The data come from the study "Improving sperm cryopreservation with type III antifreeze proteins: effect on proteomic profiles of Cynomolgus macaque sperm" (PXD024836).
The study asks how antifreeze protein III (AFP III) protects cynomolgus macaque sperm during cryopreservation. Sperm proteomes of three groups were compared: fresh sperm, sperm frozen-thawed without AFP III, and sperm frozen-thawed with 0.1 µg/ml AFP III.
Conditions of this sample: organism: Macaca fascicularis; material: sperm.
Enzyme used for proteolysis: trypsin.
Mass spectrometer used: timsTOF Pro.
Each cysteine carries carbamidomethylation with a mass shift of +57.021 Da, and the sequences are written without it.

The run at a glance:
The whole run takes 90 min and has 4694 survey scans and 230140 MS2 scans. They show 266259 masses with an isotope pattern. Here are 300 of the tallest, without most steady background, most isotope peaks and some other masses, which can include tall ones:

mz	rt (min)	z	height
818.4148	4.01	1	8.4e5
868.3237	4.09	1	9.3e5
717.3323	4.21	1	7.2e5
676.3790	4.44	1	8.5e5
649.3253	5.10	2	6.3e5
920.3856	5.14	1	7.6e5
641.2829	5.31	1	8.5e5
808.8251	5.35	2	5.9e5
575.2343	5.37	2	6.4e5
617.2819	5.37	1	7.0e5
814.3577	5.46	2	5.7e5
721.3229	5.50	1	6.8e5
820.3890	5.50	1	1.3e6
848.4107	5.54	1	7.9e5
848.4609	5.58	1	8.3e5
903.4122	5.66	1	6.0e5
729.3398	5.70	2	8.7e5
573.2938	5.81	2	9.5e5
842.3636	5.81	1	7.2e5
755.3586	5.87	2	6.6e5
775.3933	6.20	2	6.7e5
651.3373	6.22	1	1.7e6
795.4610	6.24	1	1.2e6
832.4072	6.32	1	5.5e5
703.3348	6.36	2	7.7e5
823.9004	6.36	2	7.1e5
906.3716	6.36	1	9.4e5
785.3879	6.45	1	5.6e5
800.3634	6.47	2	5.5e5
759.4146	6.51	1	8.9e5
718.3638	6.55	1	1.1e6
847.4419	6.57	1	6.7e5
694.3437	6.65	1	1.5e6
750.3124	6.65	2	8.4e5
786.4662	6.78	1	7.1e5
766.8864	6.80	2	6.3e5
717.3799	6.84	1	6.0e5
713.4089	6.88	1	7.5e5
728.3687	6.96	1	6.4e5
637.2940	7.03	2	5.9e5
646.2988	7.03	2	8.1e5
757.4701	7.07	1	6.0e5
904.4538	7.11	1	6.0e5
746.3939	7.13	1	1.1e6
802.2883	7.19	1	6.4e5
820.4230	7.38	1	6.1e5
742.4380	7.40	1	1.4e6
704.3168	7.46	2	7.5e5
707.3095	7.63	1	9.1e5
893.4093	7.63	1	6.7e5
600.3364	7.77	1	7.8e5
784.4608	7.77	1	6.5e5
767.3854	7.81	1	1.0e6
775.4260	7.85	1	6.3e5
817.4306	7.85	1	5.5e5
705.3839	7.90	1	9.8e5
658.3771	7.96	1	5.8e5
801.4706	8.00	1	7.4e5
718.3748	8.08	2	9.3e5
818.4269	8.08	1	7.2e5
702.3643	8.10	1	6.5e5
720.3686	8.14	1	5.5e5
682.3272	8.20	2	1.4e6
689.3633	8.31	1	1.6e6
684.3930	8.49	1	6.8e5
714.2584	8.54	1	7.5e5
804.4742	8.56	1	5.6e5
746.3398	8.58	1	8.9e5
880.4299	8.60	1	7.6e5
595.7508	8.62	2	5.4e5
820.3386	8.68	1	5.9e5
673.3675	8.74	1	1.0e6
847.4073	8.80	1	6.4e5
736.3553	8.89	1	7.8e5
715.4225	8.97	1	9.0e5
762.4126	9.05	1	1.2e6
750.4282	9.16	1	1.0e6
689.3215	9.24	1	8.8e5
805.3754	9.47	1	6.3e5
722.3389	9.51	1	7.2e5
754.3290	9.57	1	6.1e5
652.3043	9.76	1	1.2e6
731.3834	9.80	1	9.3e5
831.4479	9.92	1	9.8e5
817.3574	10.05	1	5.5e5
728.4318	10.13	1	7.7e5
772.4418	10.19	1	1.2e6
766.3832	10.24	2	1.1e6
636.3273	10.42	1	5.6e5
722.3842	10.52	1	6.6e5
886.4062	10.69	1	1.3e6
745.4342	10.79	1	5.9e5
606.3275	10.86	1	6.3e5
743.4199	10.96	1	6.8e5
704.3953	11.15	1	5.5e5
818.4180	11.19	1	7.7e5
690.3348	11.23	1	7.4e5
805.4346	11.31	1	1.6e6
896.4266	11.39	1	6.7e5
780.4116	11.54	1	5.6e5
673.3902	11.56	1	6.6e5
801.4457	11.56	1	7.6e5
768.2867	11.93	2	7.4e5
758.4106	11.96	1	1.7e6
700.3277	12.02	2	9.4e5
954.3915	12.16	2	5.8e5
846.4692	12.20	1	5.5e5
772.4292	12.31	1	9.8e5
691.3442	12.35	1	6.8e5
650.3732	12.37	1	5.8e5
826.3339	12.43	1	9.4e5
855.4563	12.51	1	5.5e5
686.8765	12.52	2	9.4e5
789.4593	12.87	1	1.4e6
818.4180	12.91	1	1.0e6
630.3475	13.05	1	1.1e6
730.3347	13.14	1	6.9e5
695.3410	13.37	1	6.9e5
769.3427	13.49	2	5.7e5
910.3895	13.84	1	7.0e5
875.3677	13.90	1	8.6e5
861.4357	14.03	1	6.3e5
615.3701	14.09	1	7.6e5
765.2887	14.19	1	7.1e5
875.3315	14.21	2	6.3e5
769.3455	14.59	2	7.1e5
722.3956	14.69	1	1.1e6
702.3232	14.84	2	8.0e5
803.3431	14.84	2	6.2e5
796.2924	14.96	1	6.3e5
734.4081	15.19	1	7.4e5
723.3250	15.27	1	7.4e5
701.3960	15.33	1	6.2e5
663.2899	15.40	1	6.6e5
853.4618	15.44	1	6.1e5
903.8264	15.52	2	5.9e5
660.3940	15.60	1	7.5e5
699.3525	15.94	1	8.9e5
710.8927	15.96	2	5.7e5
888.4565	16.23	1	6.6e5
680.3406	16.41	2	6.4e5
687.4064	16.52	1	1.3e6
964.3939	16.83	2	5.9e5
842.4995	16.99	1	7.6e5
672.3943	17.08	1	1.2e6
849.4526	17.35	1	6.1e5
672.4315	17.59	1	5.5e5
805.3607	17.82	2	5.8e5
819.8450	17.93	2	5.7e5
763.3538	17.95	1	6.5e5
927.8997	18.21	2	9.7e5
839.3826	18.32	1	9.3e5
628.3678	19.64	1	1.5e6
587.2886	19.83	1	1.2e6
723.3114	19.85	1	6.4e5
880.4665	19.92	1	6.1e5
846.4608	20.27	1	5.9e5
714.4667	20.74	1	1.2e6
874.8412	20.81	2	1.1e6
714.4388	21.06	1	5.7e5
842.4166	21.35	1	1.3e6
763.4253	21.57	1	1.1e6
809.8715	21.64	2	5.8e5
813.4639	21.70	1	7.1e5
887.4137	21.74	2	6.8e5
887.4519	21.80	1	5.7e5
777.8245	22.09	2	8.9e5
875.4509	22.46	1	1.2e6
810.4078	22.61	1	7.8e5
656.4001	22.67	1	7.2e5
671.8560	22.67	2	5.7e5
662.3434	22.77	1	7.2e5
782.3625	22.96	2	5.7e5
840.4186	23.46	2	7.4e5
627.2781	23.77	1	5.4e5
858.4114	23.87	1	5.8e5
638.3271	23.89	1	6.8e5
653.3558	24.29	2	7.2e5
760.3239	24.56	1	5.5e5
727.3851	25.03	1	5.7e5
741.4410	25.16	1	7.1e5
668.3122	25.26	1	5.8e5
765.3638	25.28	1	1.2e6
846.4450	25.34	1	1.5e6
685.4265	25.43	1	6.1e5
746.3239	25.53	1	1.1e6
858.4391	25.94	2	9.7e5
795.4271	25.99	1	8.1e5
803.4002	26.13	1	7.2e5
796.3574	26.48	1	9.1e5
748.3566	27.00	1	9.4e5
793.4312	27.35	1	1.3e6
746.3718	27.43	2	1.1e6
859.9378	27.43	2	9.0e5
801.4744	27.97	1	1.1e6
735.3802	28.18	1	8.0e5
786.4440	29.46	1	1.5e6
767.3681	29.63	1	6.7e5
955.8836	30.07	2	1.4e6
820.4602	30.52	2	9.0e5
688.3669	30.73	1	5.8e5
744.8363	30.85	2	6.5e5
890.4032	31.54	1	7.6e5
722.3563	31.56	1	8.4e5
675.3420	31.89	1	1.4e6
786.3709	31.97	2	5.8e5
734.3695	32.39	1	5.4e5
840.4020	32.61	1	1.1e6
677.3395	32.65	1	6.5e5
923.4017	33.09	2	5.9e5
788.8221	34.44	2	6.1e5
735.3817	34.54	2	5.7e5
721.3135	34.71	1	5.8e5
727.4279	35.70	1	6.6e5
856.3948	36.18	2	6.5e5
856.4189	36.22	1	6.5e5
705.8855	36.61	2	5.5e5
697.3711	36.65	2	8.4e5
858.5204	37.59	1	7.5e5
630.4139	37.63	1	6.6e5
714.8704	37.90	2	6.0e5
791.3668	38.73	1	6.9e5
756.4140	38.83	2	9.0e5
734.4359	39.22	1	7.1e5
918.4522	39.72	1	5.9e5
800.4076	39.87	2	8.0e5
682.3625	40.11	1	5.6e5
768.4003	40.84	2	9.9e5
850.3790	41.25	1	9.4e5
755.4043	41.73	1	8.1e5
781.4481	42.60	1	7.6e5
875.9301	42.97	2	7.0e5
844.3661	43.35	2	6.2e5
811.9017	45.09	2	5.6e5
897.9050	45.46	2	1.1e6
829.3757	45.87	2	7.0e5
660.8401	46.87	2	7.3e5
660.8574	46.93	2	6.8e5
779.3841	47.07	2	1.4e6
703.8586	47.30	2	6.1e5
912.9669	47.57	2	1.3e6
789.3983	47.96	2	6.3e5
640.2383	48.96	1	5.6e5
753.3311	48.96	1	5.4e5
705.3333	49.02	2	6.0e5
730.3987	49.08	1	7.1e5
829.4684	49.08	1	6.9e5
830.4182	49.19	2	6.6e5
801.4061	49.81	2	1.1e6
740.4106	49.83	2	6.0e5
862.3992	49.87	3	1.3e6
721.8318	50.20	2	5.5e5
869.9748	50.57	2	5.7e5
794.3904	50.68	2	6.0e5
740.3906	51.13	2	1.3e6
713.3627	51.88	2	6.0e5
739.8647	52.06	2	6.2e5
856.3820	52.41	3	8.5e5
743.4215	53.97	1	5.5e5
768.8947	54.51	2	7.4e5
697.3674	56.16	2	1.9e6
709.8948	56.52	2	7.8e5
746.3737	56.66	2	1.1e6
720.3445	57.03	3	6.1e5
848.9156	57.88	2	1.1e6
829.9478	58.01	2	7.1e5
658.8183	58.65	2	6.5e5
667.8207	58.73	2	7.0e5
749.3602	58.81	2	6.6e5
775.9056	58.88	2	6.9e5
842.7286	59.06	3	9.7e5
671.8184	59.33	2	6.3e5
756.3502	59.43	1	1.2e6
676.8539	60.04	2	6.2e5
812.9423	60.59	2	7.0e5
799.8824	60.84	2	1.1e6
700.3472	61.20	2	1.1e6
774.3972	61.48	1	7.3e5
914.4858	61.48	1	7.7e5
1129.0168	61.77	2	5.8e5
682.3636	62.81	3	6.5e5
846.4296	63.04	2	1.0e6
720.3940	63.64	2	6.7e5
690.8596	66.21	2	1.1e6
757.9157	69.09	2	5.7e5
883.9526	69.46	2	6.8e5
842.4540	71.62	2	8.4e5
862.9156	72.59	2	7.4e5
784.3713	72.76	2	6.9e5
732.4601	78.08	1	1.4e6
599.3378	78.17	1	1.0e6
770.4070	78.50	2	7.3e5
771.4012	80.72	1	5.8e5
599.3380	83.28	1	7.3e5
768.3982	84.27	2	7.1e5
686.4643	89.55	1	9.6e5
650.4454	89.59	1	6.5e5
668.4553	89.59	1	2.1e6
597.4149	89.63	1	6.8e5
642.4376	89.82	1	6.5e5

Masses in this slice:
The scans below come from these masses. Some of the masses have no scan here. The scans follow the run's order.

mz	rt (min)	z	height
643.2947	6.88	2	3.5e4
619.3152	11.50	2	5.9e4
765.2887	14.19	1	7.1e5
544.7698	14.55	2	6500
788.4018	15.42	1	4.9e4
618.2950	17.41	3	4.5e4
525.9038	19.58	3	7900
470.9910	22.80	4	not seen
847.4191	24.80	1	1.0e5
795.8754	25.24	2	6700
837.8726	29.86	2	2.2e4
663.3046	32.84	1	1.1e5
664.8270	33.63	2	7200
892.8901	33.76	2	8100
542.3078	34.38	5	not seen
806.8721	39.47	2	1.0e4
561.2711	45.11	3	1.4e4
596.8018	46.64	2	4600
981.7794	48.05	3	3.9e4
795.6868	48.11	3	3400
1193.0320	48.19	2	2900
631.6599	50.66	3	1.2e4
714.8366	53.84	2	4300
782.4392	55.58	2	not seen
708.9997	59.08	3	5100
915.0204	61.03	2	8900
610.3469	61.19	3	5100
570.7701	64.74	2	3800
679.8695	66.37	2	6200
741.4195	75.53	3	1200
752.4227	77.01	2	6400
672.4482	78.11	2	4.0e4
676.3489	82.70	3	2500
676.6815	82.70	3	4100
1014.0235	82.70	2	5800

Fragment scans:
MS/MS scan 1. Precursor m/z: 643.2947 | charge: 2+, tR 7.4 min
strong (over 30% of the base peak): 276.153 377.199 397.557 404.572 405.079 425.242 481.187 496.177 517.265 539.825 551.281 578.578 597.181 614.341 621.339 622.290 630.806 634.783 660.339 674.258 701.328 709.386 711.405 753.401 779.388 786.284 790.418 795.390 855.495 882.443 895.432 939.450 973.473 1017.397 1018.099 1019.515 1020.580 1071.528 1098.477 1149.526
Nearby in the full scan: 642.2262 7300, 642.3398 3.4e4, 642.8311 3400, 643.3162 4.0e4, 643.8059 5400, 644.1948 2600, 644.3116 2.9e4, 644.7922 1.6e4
Ranked matches: unassigned

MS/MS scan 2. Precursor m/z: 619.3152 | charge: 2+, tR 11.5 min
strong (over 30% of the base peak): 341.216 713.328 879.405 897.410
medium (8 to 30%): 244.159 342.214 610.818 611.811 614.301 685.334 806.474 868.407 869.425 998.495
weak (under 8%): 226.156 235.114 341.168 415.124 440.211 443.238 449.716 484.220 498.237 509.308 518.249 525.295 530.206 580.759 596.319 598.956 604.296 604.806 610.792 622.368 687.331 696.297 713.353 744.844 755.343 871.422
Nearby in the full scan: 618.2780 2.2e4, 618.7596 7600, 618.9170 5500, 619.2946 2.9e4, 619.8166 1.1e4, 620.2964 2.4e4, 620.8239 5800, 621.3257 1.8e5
Ranked matches:
* CDRPLAPSPPK (more likely than not)
Fragment assignments:
- 244.159: y2
- 341.216: y3
- 525.295: y5
- 713.328: b6
- 897.410: b8
- 696.297: b6-NH3
- 879.405: b8-H2O
- 685.334: a6

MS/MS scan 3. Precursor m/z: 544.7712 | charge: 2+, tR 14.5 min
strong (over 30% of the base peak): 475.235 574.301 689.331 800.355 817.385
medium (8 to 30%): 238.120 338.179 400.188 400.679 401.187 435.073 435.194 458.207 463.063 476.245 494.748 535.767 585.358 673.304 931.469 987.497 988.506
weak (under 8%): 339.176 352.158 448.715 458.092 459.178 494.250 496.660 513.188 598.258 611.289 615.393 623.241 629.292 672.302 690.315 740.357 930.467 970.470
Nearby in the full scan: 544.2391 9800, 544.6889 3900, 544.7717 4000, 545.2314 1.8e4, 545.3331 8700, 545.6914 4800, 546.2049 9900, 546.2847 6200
Ranked matches:
* TGLQDVHYR (almost certain)
Fragment assignments:
- 338.179: y2
- 475.235: y3
- 574.301: y4
- 689.331: y5
- 817.385: y6
- 930.467: y7
- 987.497: y8
- 494.250: y8++
- 458.207: y3-NH3
- 672.302: y5-NH3
- 800.355: y6-NH3
- 400.188: y6-H2O++
- 400.679: y6-NH3++
- 970.470: y8-NH3
- 448.715: b8-H2O++
- 535.767: p-H2O++
- 352.158: internal-DVH
- 988.506: y8 isotope

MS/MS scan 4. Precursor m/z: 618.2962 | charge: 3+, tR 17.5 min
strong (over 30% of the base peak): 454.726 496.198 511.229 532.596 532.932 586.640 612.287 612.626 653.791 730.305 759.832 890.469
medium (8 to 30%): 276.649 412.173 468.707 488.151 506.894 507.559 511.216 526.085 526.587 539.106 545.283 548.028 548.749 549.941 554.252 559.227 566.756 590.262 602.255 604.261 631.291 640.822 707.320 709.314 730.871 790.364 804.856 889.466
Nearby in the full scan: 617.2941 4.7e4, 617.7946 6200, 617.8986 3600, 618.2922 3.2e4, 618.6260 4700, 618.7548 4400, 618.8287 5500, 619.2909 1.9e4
Ranked matches:
* AGEHTAYPHGWVETAVK (about even)
Fragment assignments:
- 889.466: y8
- 532.596: y14+++
- 730.305: b7
- 511.229: b10++
- 604.261: b11++
- 653.791: b12++
- 709.314: b13-H2O++
- 759.832: b14-H2O++
- 612.287: p-H2O+++
- 612.626: p-NH3+++
- 890.469: y8 isotope

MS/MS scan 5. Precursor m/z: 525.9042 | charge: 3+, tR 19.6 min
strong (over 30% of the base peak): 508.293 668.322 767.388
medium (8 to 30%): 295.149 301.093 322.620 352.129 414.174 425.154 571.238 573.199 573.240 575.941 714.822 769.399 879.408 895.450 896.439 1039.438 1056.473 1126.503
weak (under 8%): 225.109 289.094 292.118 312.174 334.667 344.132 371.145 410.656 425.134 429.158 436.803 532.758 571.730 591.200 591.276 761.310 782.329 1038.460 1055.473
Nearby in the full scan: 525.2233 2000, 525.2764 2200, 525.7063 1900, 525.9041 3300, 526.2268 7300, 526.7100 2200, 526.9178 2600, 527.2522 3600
Ranked matches:
* FGSGTACQVCPVHR (almost certain)
Fragment assignments:
- 312.174: y2
- 508.293: y4
- 668.322: y5
- 334.667: y5++
- 767.388: y6
- 895.450: y7
- 1055.473: y8
- 1126.503: y9
- 714.822: y13++
- 295.149: y2-NH3
- 289.094: internal-CQ
- 1056.473: y8 isotope

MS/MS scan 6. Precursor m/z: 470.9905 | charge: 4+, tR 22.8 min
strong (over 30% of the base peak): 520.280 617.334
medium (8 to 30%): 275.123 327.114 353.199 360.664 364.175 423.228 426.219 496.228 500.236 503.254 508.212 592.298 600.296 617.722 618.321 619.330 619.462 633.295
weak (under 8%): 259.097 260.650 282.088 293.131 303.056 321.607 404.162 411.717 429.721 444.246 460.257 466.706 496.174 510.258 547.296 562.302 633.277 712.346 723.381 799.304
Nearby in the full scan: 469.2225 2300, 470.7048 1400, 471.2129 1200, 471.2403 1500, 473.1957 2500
Ranked matches:
* GTLTHHMINMKPPFTR (highly likely)
Fragment assignments:
- 423.228: y3
- 520.280: y4
- 260.650: y4++
- 617.334: y5
- 510.258: b5
- 503.254: b9++
- 600.296: y5-NH3
- 496.228: internal-HMIN

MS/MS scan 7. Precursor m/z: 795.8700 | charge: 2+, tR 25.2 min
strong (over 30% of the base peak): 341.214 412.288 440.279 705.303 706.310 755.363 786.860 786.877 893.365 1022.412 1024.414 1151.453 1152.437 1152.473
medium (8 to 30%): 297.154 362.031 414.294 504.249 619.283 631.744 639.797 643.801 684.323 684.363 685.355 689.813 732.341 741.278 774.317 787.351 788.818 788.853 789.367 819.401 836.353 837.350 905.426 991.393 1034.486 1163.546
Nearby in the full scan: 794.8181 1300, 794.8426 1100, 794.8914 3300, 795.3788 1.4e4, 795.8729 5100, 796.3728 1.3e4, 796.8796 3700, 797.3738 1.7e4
Ranked matches:
* LLNVEEGCSADEVR (highly likely)
Fragment assignments:
- 836.353: y7
- 893.365: y8
- 1022.412: y9
- 1151.453: y10
- 341.214: b3
- 440.279: b4
- 412.288: a4
- 786.877: p-H2O++
- 787.351: p-NH3++

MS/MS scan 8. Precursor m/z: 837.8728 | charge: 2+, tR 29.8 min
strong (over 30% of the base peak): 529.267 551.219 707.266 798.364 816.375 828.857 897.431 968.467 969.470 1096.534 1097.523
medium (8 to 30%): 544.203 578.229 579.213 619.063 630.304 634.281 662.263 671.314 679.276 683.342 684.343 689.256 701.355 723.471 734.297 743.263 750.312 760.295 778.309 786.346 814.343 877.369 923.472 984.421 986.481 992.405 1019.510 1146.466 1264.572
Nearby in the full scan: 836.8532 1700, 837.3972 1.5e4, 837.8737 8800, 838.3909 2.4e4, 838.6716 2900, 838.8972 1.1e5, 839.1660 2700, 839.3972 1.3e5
Ranked matches:
* GYDGWQAVDAT(-18.01)PQER (less likely)
* GYDGWQAVD(-18.01)ATPQER (less likely)
Fragment assignments (first sequence):
- 529.267: y4
- 683.342: y6
- 798.364: y7
- 897.431: y8
- 968.467: y9
- 1096.534: y10
- 579.213: b5
- 707.266: b6
- 778.309: b7
- 877.369: b8
- 992.405: b9
- 1146.466: b11
- 1264.572: y11-H2O
- 689.256: b6-H2O
- 760.295: b7-H2O
- 551.219: a5
- 679.276: a6
- 750.312: a7
- 828.857: p-H2O++

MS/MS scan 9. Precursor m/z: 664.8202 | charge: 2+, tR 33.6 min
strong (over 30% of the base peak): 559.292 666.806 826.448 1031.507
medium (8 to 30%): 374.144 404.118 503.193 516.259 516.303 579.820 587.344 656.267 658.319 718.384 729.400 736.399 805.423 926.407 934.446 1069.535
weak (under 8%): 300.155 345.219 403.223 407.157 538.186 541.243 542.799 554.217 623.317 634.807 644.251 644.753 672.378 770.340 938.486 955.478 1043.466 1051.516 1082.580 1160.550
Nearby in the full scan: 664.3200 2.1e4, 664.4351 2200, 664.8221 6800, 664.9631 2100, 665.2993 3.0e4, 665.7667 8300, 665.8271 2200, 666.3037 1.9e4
Ranked matches:
* VCNEPGLPWTR (almost certain)
Fragment assignments:
- 559.292: y4
- 672.378: y5
- 729.400: y6
- 826.448: y7
- 955.478: y8
- 1069.535: y9
- 374.144: b3
- 503.193: b4
- 770.340: b7
- 1051.516: y9-H2O
- 404.118: internal-CNE

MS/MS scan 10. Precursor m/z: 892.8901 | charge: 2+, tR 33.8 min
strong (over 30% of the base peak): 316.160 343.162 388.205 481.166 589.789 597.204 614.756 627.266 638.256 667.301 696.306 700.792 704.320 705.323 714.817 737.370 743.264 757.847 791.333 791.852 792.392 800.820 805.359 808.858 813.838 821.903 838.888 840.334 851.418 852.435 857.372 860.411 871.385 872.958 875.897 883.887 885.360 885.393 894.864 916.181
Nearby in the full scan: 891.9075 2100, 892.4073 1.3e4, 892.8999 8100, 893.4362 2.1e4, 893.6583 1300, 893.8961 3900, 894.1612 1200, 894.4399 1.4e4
Ranked matches:
* APFACYEEIQSQADR (about even)
Fragment assignments:
- 704.320: y6
- 808.858: y13++
- 857.372: y14++
- 316.160: b3
- 883.887: p-H2O++

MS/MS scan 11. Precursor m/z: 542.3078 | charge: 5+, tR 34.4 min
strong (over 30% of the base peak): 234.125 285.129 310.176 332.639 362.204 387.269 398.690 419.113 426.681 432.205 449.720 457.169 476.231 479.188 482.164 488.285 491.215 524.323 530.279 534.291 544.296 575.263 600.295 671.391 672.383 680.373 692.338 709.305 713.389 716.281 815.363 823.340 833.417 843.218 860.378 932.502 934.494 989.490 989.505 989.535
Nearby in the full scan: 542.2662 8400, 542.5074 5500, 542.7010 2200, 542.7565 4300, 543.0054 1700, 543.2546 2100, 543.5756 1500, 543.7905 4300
Ranked matches: unknown

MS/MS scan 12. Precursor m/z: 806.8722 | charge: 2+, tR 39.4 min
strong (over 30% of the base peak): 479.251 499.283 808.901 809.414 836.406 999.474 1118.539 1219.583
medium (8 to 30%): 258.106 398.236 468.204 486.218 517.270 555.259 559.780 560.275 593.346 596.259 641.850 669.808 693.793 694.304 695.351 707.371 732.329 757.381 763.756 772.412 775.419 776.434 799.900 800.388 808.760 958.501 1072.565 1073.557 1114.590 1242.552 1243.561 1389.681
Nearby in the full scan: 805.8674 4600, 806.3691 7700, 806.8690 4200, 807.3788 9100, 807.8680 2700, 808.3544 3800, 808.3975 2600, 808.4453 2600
Ranked matches:
* EQLDQYEDLGFQK (almost certain)
Fragment assignments:
- 479.251: y4
- 707.371: y6
- 836.406: y7
- 999.474: y8
- 1242.552: y10
- 258.106: b2
- 486.218: b4
- 555.259: y9-H2O++
- 669.808: y11-NH3++
- 468.204: b4-H2O
- 596.259: b5-H2O

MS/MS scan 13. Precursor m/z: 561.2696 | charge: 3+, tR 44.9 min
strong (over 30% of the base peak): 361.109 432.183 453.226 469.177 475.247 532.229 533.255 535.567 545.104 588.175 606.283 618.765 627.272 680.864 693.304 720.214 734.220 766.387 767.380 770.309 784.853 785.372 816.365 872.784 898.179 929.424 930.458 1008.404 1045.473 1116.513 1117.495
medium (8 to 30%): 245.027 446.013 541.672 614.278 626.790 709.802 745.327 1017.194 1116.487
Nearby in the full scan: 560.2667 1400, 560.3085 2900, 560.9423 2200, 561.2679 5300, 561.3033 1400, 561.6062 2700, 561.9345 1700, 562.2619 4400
Ranked matches:
* LALMHAEYFMNN(+0.98)VK (about even)
* LALMHAEYFMN(+0.98)NVK (about even)
Fragment assignments (first sequence):
- 475.247: y4
- 606.283: y5
- 1045.473: y8
- 1116.513: y9
- 627.272: y10++
- 784.853: y13++
- 766.387: b7
- 618.765: y10-NH3++
- 709.802: b12-H2O++
- 453.226: internal-ALMH

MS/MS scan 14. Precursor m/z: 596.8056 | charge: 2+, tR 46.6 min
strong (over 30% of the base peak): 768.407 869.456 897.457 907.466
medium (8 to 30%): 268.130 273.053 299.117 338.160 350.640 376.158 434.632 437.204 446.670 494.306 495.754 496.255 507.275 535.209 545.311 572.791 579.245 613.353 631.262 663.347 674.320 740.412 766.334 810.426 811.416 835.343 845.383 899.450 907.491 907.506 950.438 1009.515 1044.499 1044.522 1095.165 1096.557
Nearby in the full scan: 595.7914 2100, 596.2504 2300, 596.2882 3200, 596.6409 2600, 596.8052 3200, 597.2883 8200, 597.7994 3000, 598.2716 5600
Ranked matches:
* PSTPFNNLFR (more likely than not)
Fragment assignments:
- 663.347: y5
- 810.426: y6
- 907.466: y7
- 495.754: y8-H2O++
- 496.255: y8-NH3++
- 268.130: b3-H2O
- 376.158: internal-FNN

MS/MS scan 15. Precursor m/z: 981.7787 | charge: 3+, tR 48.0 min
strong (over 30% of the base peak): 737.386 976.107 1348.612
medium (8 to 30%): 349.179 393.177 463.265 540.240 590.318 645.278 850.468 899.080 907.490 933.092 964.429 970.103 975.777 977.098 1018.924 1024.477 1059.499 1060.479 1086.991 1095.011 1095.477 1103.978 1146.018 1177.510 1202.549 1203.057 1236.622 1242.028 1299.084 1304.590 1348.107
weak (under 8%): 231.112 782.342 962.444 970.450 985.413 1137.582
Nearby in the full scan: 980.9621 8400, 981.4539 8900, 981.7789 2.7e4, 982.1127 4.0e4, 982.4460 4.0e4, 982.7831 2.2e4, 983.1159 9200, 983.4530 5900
Ranked matches:
* FTSGFNTAAVDHEADGSTNNGIFQISSR (highly likely)
Fragment assignments:
- 349.179: y3
- 590.318: y5
- 737.386: y6
- 850.468: y7
- 907.490: y8
- 1236.622: y11
- 1095.011: y21++
- 1202.549: y23++
- 1304.590: y25++
- 1348.107: y26++
- 899.080: y26+++
- 393.177: b4
- 540.240: b5
- 1018.924: b20++
- 1103.978: b22++
- 1177.510: b23++
- 231.112: b2-H2O
- 975.777: p-H2O+++
- 976.107: p-NH3+++
- 1203.057: y23++ isotope
- 1348.612: y26++ isotope

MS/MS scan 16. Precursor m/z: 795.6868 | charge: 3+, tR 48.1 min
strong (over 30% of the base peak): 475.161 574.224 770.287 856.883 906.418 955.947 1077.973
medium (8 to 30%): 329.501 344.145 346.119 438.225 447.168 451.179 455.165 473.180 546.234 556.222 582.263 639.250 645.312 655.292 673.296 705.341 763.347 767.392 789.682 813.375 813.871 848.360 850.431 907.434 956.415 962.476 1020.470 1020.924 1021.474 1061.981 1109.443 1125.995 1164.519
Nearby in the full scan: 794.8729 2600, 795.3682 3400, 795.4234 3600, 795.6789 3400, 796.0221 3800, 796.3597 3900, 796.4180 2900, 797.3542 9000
Ranked matches:
* TEDEVVSTDFVGDSHSSIFDAK (highly likely)
Fragment assignments:
- 767.392: y7
- 582.263: y11++
- 705.341: y13++
- 813.375: y15++
- 856.883: y16++
- 906.418: y17++
- 955.947: y18++
- 1020.470: y19++
- 1077.973: y20++
- 346.119: b3
- 475.161: b4
- 574.224: b5
- 673.296: b6
- 848.360: y16-NH3++
- 556.222: b5-H2O
- 655.292: b6-H2O
- 447.168: a4
- 546.234: a5
- 789.682: p-H2O+++
- 451.179: internal-STDF
- 473.180: internal-EDEV
- 813.871: y15++ isotope

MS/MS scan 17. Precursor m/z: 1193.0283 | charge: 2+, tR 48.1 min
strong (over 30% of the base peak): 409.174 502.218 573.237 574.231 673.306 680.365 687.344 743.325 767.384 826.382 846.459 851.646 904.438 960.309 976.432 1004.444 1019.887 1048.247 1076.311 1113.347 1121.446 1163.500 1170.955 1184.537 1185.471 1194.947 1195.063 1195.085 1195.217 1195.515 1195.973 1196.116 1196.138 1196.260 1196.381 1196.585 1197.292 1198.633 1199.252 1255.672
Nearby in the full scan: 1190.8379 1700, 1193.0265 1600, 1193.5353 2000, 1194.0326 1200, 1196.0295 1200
Same neutral mass as scan 16, in a different charge state and at about the same time. Shared peaks include that scan's b5, b6 and y7.
Ranked matches:
* TEDEVVSTDFVGDSHSSIFDAK (about even)
Fragment assignments:
- 680.365: y6
- 767.384: y7
- 904.438: y8
- 574.231: b5
- 673.306: b6
- 1184.537: p-NH3++

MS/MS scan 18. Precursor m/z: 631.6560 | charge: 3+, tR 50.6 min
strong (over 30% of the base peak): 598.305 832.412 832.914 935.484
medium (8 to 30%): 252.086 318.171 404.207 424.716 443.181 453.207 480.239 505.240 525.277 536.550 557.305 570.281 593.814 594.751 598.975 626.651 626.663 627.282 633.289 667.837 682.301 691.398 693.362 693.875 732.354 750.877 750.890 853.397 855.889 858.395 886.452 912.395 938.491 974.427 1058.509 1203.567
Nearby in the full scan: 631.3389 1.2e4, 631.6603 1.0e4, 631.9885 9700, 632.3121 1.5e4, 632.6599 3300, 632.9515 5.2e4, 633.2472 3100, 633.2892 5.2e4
Ranked matches:
* TKYDSLHLEDLFIGNK (highly likely)
Fragment assignments:
- 318.171: y3
- 691.398: y6
- 935.484: y8
- 693.362: y12++
- 750.890: y13++
- 832.412: y14++
- 832.914: y14++ isotope

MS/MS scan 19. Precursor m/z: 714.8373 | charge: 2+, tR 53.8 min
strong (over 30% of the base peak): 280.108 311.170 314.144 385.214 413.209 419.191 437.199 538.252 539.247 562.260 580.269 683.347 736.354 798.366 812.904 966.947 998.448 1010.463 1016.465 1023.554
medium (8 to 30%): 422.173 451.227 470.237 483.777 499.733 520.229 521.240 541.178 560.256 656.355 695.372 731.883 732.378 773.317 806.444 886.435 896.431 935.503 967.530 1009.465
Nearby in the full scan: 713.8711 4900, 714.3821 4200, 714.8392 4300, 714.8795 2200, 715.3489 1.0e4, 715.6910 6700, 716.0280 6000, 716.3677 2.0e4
Ranked matches:
* AGGAGVPAFYTPTGY (highly likely)
Fragment assignments:
- 437.199: y4
- 538.252: y5
- 1016.465: y9
- 314.144: b5
- 413.209: b6
- 419.191: y4-H2O
- 998.448: y9-H2O
- 385.214: a6
- 580.269: internal-PAFYT

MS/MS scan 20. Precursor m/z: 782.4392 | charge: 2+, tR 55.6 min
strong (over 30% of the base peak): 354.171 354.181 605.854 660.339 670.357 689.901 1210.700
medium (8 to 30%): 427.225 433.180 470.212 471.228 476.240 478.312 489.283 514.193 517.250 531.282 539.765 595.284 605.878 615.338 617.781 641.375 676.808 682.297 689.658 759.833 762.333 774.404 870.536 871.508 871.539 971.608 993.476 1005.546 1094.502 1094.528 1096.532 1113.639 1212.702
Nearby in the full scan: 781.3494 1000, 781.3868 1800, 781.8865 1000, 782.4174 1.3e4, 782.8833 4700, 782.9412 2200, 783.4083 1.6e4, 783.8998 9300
Ranked matches:
* ANPAPGSVILLENLR (highly likely)
Fragment assignments:
- 531.282: y4
- 870.536: y7
- 1113.639: y10
- 1210.700: y11
- 605.854: y11++
- 641.375: y12++
- 689.901: y13++
- 354.181: b4
- 595.284: b7

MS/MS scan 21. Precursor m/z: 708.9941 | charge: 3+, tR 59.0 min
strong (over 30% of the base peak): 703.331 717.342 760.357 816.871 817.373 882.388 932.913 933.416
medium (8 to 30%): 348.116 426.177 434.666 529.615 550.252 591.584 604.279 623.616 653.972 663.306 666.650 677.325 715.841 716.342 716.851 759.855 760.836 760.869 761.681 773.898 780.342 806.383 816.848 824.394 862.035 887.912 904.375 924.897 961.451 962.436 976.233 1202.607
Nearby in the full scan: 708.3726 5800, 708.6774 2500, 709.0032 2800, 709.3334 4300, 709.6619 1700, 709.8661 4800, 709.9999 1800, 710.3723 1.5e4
Ranked matches:
* FLTMDSPMQIHFEQLCK (almost certain)
Fragment assignments:
- 677.325: y5
- 824.394: y6
- 961.451: y7
- 1202.607: y9
- 715.841: y11++
- 816.871: y13++
- 882.388: y14++
- 932.913: y15++
- 806.383: y6-H2O
- 780.342: b13-H2O++
- 703.331: p-NH3+++
- 716.342: y11++ isotope
- 817.373: y13++ isotope
- 933.416: y15++ isotope

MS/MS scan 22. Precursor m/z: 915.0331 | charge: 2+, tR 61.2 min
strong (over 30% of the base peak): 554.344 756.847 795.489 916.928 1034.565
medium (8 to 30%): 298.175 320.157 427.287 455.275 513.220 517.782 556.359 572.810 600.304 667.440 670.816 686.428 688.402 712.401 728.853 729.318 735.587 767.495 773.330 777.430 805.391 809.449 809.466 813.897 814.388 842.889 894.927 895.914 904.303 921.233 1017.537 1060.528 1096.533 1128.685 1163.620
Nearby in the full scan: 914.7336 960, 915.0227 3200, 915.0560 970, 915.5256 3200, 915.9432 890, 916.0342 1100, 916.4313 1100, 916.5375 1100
Ranked matches:
* VLIEVLQPLIAEHQAR (about even)
Fragment assignments:
- 1034.565: y9
- 517.782: y9++
- 455.275: b4
- 554.344: b5
- 667.440: b6
- 795.489: b7
- 1017.537: y9-NH3
- 572.810: y10-H2O++
- 427.287: a4
- 767.495: a7

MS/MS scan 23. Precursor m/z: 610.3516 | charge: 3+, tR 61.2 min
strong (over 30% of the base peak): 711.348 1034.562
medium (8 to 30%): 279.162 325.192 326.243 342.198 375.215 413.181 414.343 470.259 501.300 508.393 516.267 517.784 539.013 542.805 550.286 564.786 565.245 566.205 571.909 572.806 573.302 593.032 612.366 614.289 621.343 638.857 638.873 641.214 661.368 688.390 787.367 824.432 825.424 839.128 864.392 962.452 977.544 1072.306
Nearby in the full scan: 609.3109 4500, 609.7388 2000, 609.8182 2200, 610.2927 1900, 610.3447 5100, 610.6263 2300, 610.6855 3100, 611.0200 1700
Ranked matches:
* VLIEVLQPLIAEHQAR (highly likely)
Fragment assignments:
- 711.348: y6
- 824.432: y7
- 1034.562: y9
- 517.784: y9++
- 326.243: b3
- 572.806: y10-H2O++
- 573.302: y10-NH3++
- 342.198: internal-IEV
- 470.259: internal-EVLQ

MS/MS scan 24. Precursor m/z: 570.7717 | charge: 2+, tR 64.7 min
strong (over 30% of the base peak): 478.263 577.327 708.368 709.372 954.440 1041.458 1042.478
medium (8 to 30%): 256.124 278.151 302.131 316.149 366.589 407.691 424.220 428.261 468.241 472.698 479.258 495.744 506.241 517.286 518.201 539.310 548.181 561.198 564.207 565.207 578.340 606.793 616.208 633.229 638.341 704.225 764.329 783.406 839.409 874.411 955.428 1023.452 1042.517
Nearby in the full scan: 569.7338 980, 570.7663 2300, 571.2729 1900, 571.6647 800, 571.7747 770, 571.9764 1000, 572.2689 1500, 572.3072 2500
Ranked matches:
* VSDMMVSIMK (almost certain)
Fragment assignments:
- 278.151: y2
- 478.263: y4
- 577.327: y5
- 708.368: y6
- 839.409: y7
- 954.440: y8
- 1041.458: y9
- 302.131: b3
- 564.207: b5
- 1023.452: y9-H2O

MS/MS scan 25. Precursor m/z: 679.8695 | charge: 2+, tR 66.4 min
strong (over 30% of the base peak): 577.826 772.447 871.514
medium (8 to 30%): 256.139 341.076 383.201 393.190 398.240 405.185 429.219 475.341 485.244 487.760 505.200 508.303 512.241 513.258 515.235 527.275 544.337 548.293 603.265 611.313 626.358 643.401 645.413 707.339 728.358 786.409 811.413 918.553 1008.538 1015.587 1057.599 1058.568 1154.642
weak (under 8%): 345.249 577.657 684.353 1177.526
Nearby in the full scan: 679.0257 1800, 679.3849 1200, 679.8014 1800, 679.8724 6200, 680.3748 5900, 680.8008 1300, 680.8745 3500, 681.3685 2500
Ranked matches:
* GFPWVEVAQVVK (almost certain)
Fragment assignments:
- 345.249: y3
- 544.337: y5
- 643.401: y6
- 772.447: y7
- 871.514: y8
- 1057.599: y9
- 1154.642: y10
- 577.826: y10++
- 383.201: internal-PWV
- 512.241: internal-PWVE
- 611.313: internal-PWVEV

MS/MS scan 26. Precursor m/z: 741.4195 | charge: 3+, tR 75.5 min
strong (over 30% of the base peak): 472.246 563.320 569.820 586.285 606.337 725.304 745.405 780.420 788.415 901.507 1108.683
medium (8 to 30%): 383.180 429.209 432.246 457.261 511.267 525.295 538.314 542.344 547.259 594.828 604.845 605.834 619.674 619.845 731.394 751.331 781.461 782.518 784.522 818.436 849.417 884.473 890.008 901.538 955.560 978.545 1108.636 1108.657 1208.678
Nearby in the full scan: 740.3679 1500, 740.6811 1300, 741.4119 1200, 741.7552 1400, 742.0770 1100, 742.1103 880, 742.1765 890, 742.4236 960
Ranked matches:
* ALENPVRPFLAILGGAK(+43.01)VADK (less likely)
Fragment assignments:
- 432.246: y4
- 731.394: y7
- 788.415: y8
- 901.507: y9
- 1208.678: b11
- 604.845: b11++
- 884.473: y9-NH3

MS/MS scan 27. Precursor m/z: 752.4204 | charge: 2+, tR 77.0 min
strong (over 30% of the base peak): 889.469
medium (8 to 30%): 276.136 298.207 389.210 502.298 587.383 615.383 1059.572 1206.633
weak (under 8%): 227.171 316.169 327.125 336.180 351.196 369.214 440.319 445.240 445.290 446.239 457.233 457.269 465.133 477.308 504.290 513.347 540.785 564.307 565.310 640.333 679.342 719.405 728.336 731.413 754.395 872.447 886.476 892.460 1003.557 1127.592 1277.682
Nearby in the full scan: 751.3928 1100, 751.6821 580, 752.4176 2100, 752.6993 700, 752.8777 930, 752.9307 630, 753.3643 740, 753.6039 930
Ranked matches:
* LLAFGIPLDNVGFK (almost certain)
Fragment assignments:
- 351.196: y3
- 564.307: y5
- 679.342: y6
- 889.469: y8
- 445.240: y8++
- 1059.572: y10
- 1206.633: y11
- 1277.682: y12
- 227.171: b2
- 298.207: b3
- 445.290: b4
- 502.298: b5
- 615.383: b6
- 872.447: y8-NH3
- 587.383: a6

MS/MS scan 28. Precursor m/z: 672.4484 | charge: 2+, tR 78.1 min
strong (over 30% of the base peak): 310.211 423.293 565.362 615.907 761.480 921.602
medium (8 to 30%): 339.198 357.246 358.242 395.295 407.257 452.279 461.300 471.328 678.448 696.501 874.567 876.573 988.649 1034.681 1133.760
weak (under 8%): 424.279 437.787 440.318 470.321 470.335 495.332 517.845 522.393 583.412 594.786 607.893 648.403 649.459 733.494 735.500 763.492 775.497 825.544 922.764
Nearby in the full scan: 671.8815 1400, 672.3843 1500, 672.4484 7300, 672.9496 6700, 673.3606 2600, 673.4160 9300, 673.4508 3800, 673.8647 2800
Ranked matches:
* LPVLPQLIIPIK (about even)
* LPVIPQLIIPIK (about even)
Fragment assignments (first sequence):
- 357.246: y3
- 470.335: y4
- 583.412: y5
- 696.501: y6
- 921.602: y8
- 461.300: y8++
- 1034.681: y9
- 517.845: y9++
- 1133.760: y10
- 615.907: y11++
- 310.211: b3
- 423.293: b4
- 648.403: b6
- 761.480: b7
- 874.567: b8
- 395.295: a4
- 733.494: a7
- 339.198: internal-LPQ
- 452.279: internal-LPQL
- 565.362: internal-PQLII

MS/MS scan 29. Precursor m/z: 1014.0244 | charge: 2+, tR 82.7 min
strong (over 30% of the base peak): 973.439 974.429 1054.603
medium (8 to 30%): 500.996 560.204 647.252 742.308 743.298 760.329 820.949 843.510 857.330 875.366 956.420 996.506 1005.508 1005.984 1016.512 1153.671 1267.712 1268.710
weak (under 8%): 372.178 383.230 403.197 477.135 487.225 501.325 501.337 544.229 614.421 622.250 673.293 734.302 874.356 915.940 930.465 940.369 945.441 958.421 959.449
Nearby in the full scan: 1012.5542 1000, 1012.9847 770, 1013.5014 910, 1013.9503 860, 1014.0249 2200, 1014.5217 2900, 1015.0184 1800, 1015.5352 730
Ranked matches:
* AVCDNSLNVPDDILQLLK (highly likely)
Fragment assignments:
- 501.337: y4
- 614.421: y5
- 1054.603: y9
- 1153.671: y10
- 1267.712: y11
- 560.204: b5
- 647.252: b6
- 760.329: b7
- 874.356: b8
- 973.439: b9
- 742.308: b7-H2O
- 743.298: b7-NH3
- 857.330: b8-NH3
- 956.420: b9-NH3
- 945.441: a9
- 1005.508: p-NH3++
- 477.135: internal-CDNS
- 1268.710: y11 isotope

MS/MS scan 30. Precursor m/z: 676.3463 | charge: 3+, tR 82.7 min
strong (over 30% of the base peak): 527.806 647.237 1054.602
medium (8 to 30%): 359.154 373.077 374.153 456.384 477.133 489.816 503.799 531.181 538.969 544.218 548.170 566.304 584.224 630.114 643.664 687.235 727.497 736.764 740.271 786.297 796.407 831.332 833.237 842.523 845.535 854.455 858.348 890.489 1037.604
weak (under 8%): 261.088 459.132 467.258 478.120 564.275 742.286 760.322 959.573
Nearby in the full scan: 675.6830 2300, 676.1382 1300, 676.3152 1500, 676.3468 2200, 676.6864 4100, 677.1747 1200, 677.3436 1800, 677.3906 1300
The same neutral mass as scan 29, in a different charge state and at about the same time. The peaks in common include scan 29's b6, b7 and y9.
Ranked matches:
* AVCDNSLNVPDDILQLLK (highly likely)
Fragment assignments:
- 727.497: y6
- 842.523: y7
- 1054.602: y9
- 527.806: y9++
- 566.304: y15+++
- 647.237: b6
- 760.322: b7
- 477.133: internal-CDNS

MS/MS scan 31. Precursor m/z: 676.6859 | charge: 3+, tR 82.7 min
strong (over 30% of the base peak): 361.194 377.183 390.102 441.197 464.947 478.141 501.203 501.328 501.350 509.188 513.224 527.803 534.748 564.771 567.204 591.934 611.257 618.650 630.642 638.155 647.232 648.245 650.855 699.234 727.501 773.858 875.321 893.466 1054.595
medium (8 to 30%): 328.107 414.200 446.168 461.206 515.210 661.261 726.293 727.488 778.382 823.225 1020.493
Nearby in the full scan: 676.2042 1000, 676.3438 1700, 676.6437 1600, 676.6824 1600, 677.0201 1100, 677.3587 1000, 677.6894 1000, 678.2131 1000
Ranked matches:
* AVCDNSLNVPDDILQLLK via the M+1 peak (about even)
Fragment assignments:
- 501.328: y4
- 727.501: y6
- 1054.595: y9
- 527.803: y9++
- 446.168: b4
- 647.232: b6

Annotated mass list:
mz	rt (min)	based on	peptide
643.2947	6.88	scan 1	unassigned
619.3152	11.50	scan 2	CDRPLAPSPPK (uncertain)
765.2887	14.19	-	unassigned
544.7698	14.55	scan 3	TGLQDVHYR
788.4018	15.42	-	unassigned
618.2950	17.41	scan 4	AGEHTAYPHGWVETAVK (only a guess)
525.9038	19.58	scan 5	FGSGTACQVCPVHR
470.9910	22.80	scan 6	GTLTHHMINMKPPFTR
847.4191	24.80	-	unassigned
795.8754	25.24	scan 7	LLNVEEGCSADEVR
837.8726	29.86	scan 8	GYDGWQAVDAT(-18.01)PQER (only a guess)
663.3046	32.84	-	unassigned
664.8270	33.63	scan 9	VCNEPGLPWTR
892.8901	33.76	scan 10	APFACYEEIQSQADR (only a guess)
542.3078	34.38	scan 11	unassigned
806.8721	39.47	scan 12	EQLDQYEDLGFQK
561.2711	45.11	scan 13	LALMHAEYFMNN(+0.98)VK (site uncertain)
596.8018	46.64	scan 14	PSTPFNNLFR (uncertain)
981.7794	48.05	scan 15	FTSGFNTAAVDHEADGSTNNGIFQISSR
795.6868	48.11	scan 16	TEDEVVSTDFVGDSHSSIFDAK
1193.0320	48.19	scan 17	TEDEVVSTDFVGDSHSSIFDAK (uncertain)
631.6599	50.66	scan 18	TKYDSLHLEDLFIGNK
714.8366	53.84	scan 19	AGGAGVPAFYTPTGY
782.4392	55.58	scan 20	ANPAPGSVILLENLR
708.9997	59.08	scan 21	FLTMDSPMQIHFEQLCK
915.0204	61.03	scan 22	VLIEVLQPLIAEHQAR (uncertain)
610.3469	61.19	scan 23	VLIEVLQPLIAEHQAR
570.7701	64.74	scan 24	VSDMMVSIMK
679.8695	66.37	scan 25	GFPWVEVAQVVK
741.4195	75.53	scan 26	ALENPVRPFLAILGGAK(+43.01)VADK (only a guess)
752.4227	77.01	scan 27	LLAFGIPLDNVGFK
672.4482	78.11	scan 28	LPVLPQLIIPIK (I or L uncertain)
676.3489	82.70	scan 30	AVCDNSLNVPDDILQLLK
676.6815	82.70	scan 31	AVCDNSLNVPDDILQLLK via the M+1 peak (uncertain)
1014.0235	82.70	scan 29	AVCDNSLNVPDDILQLLK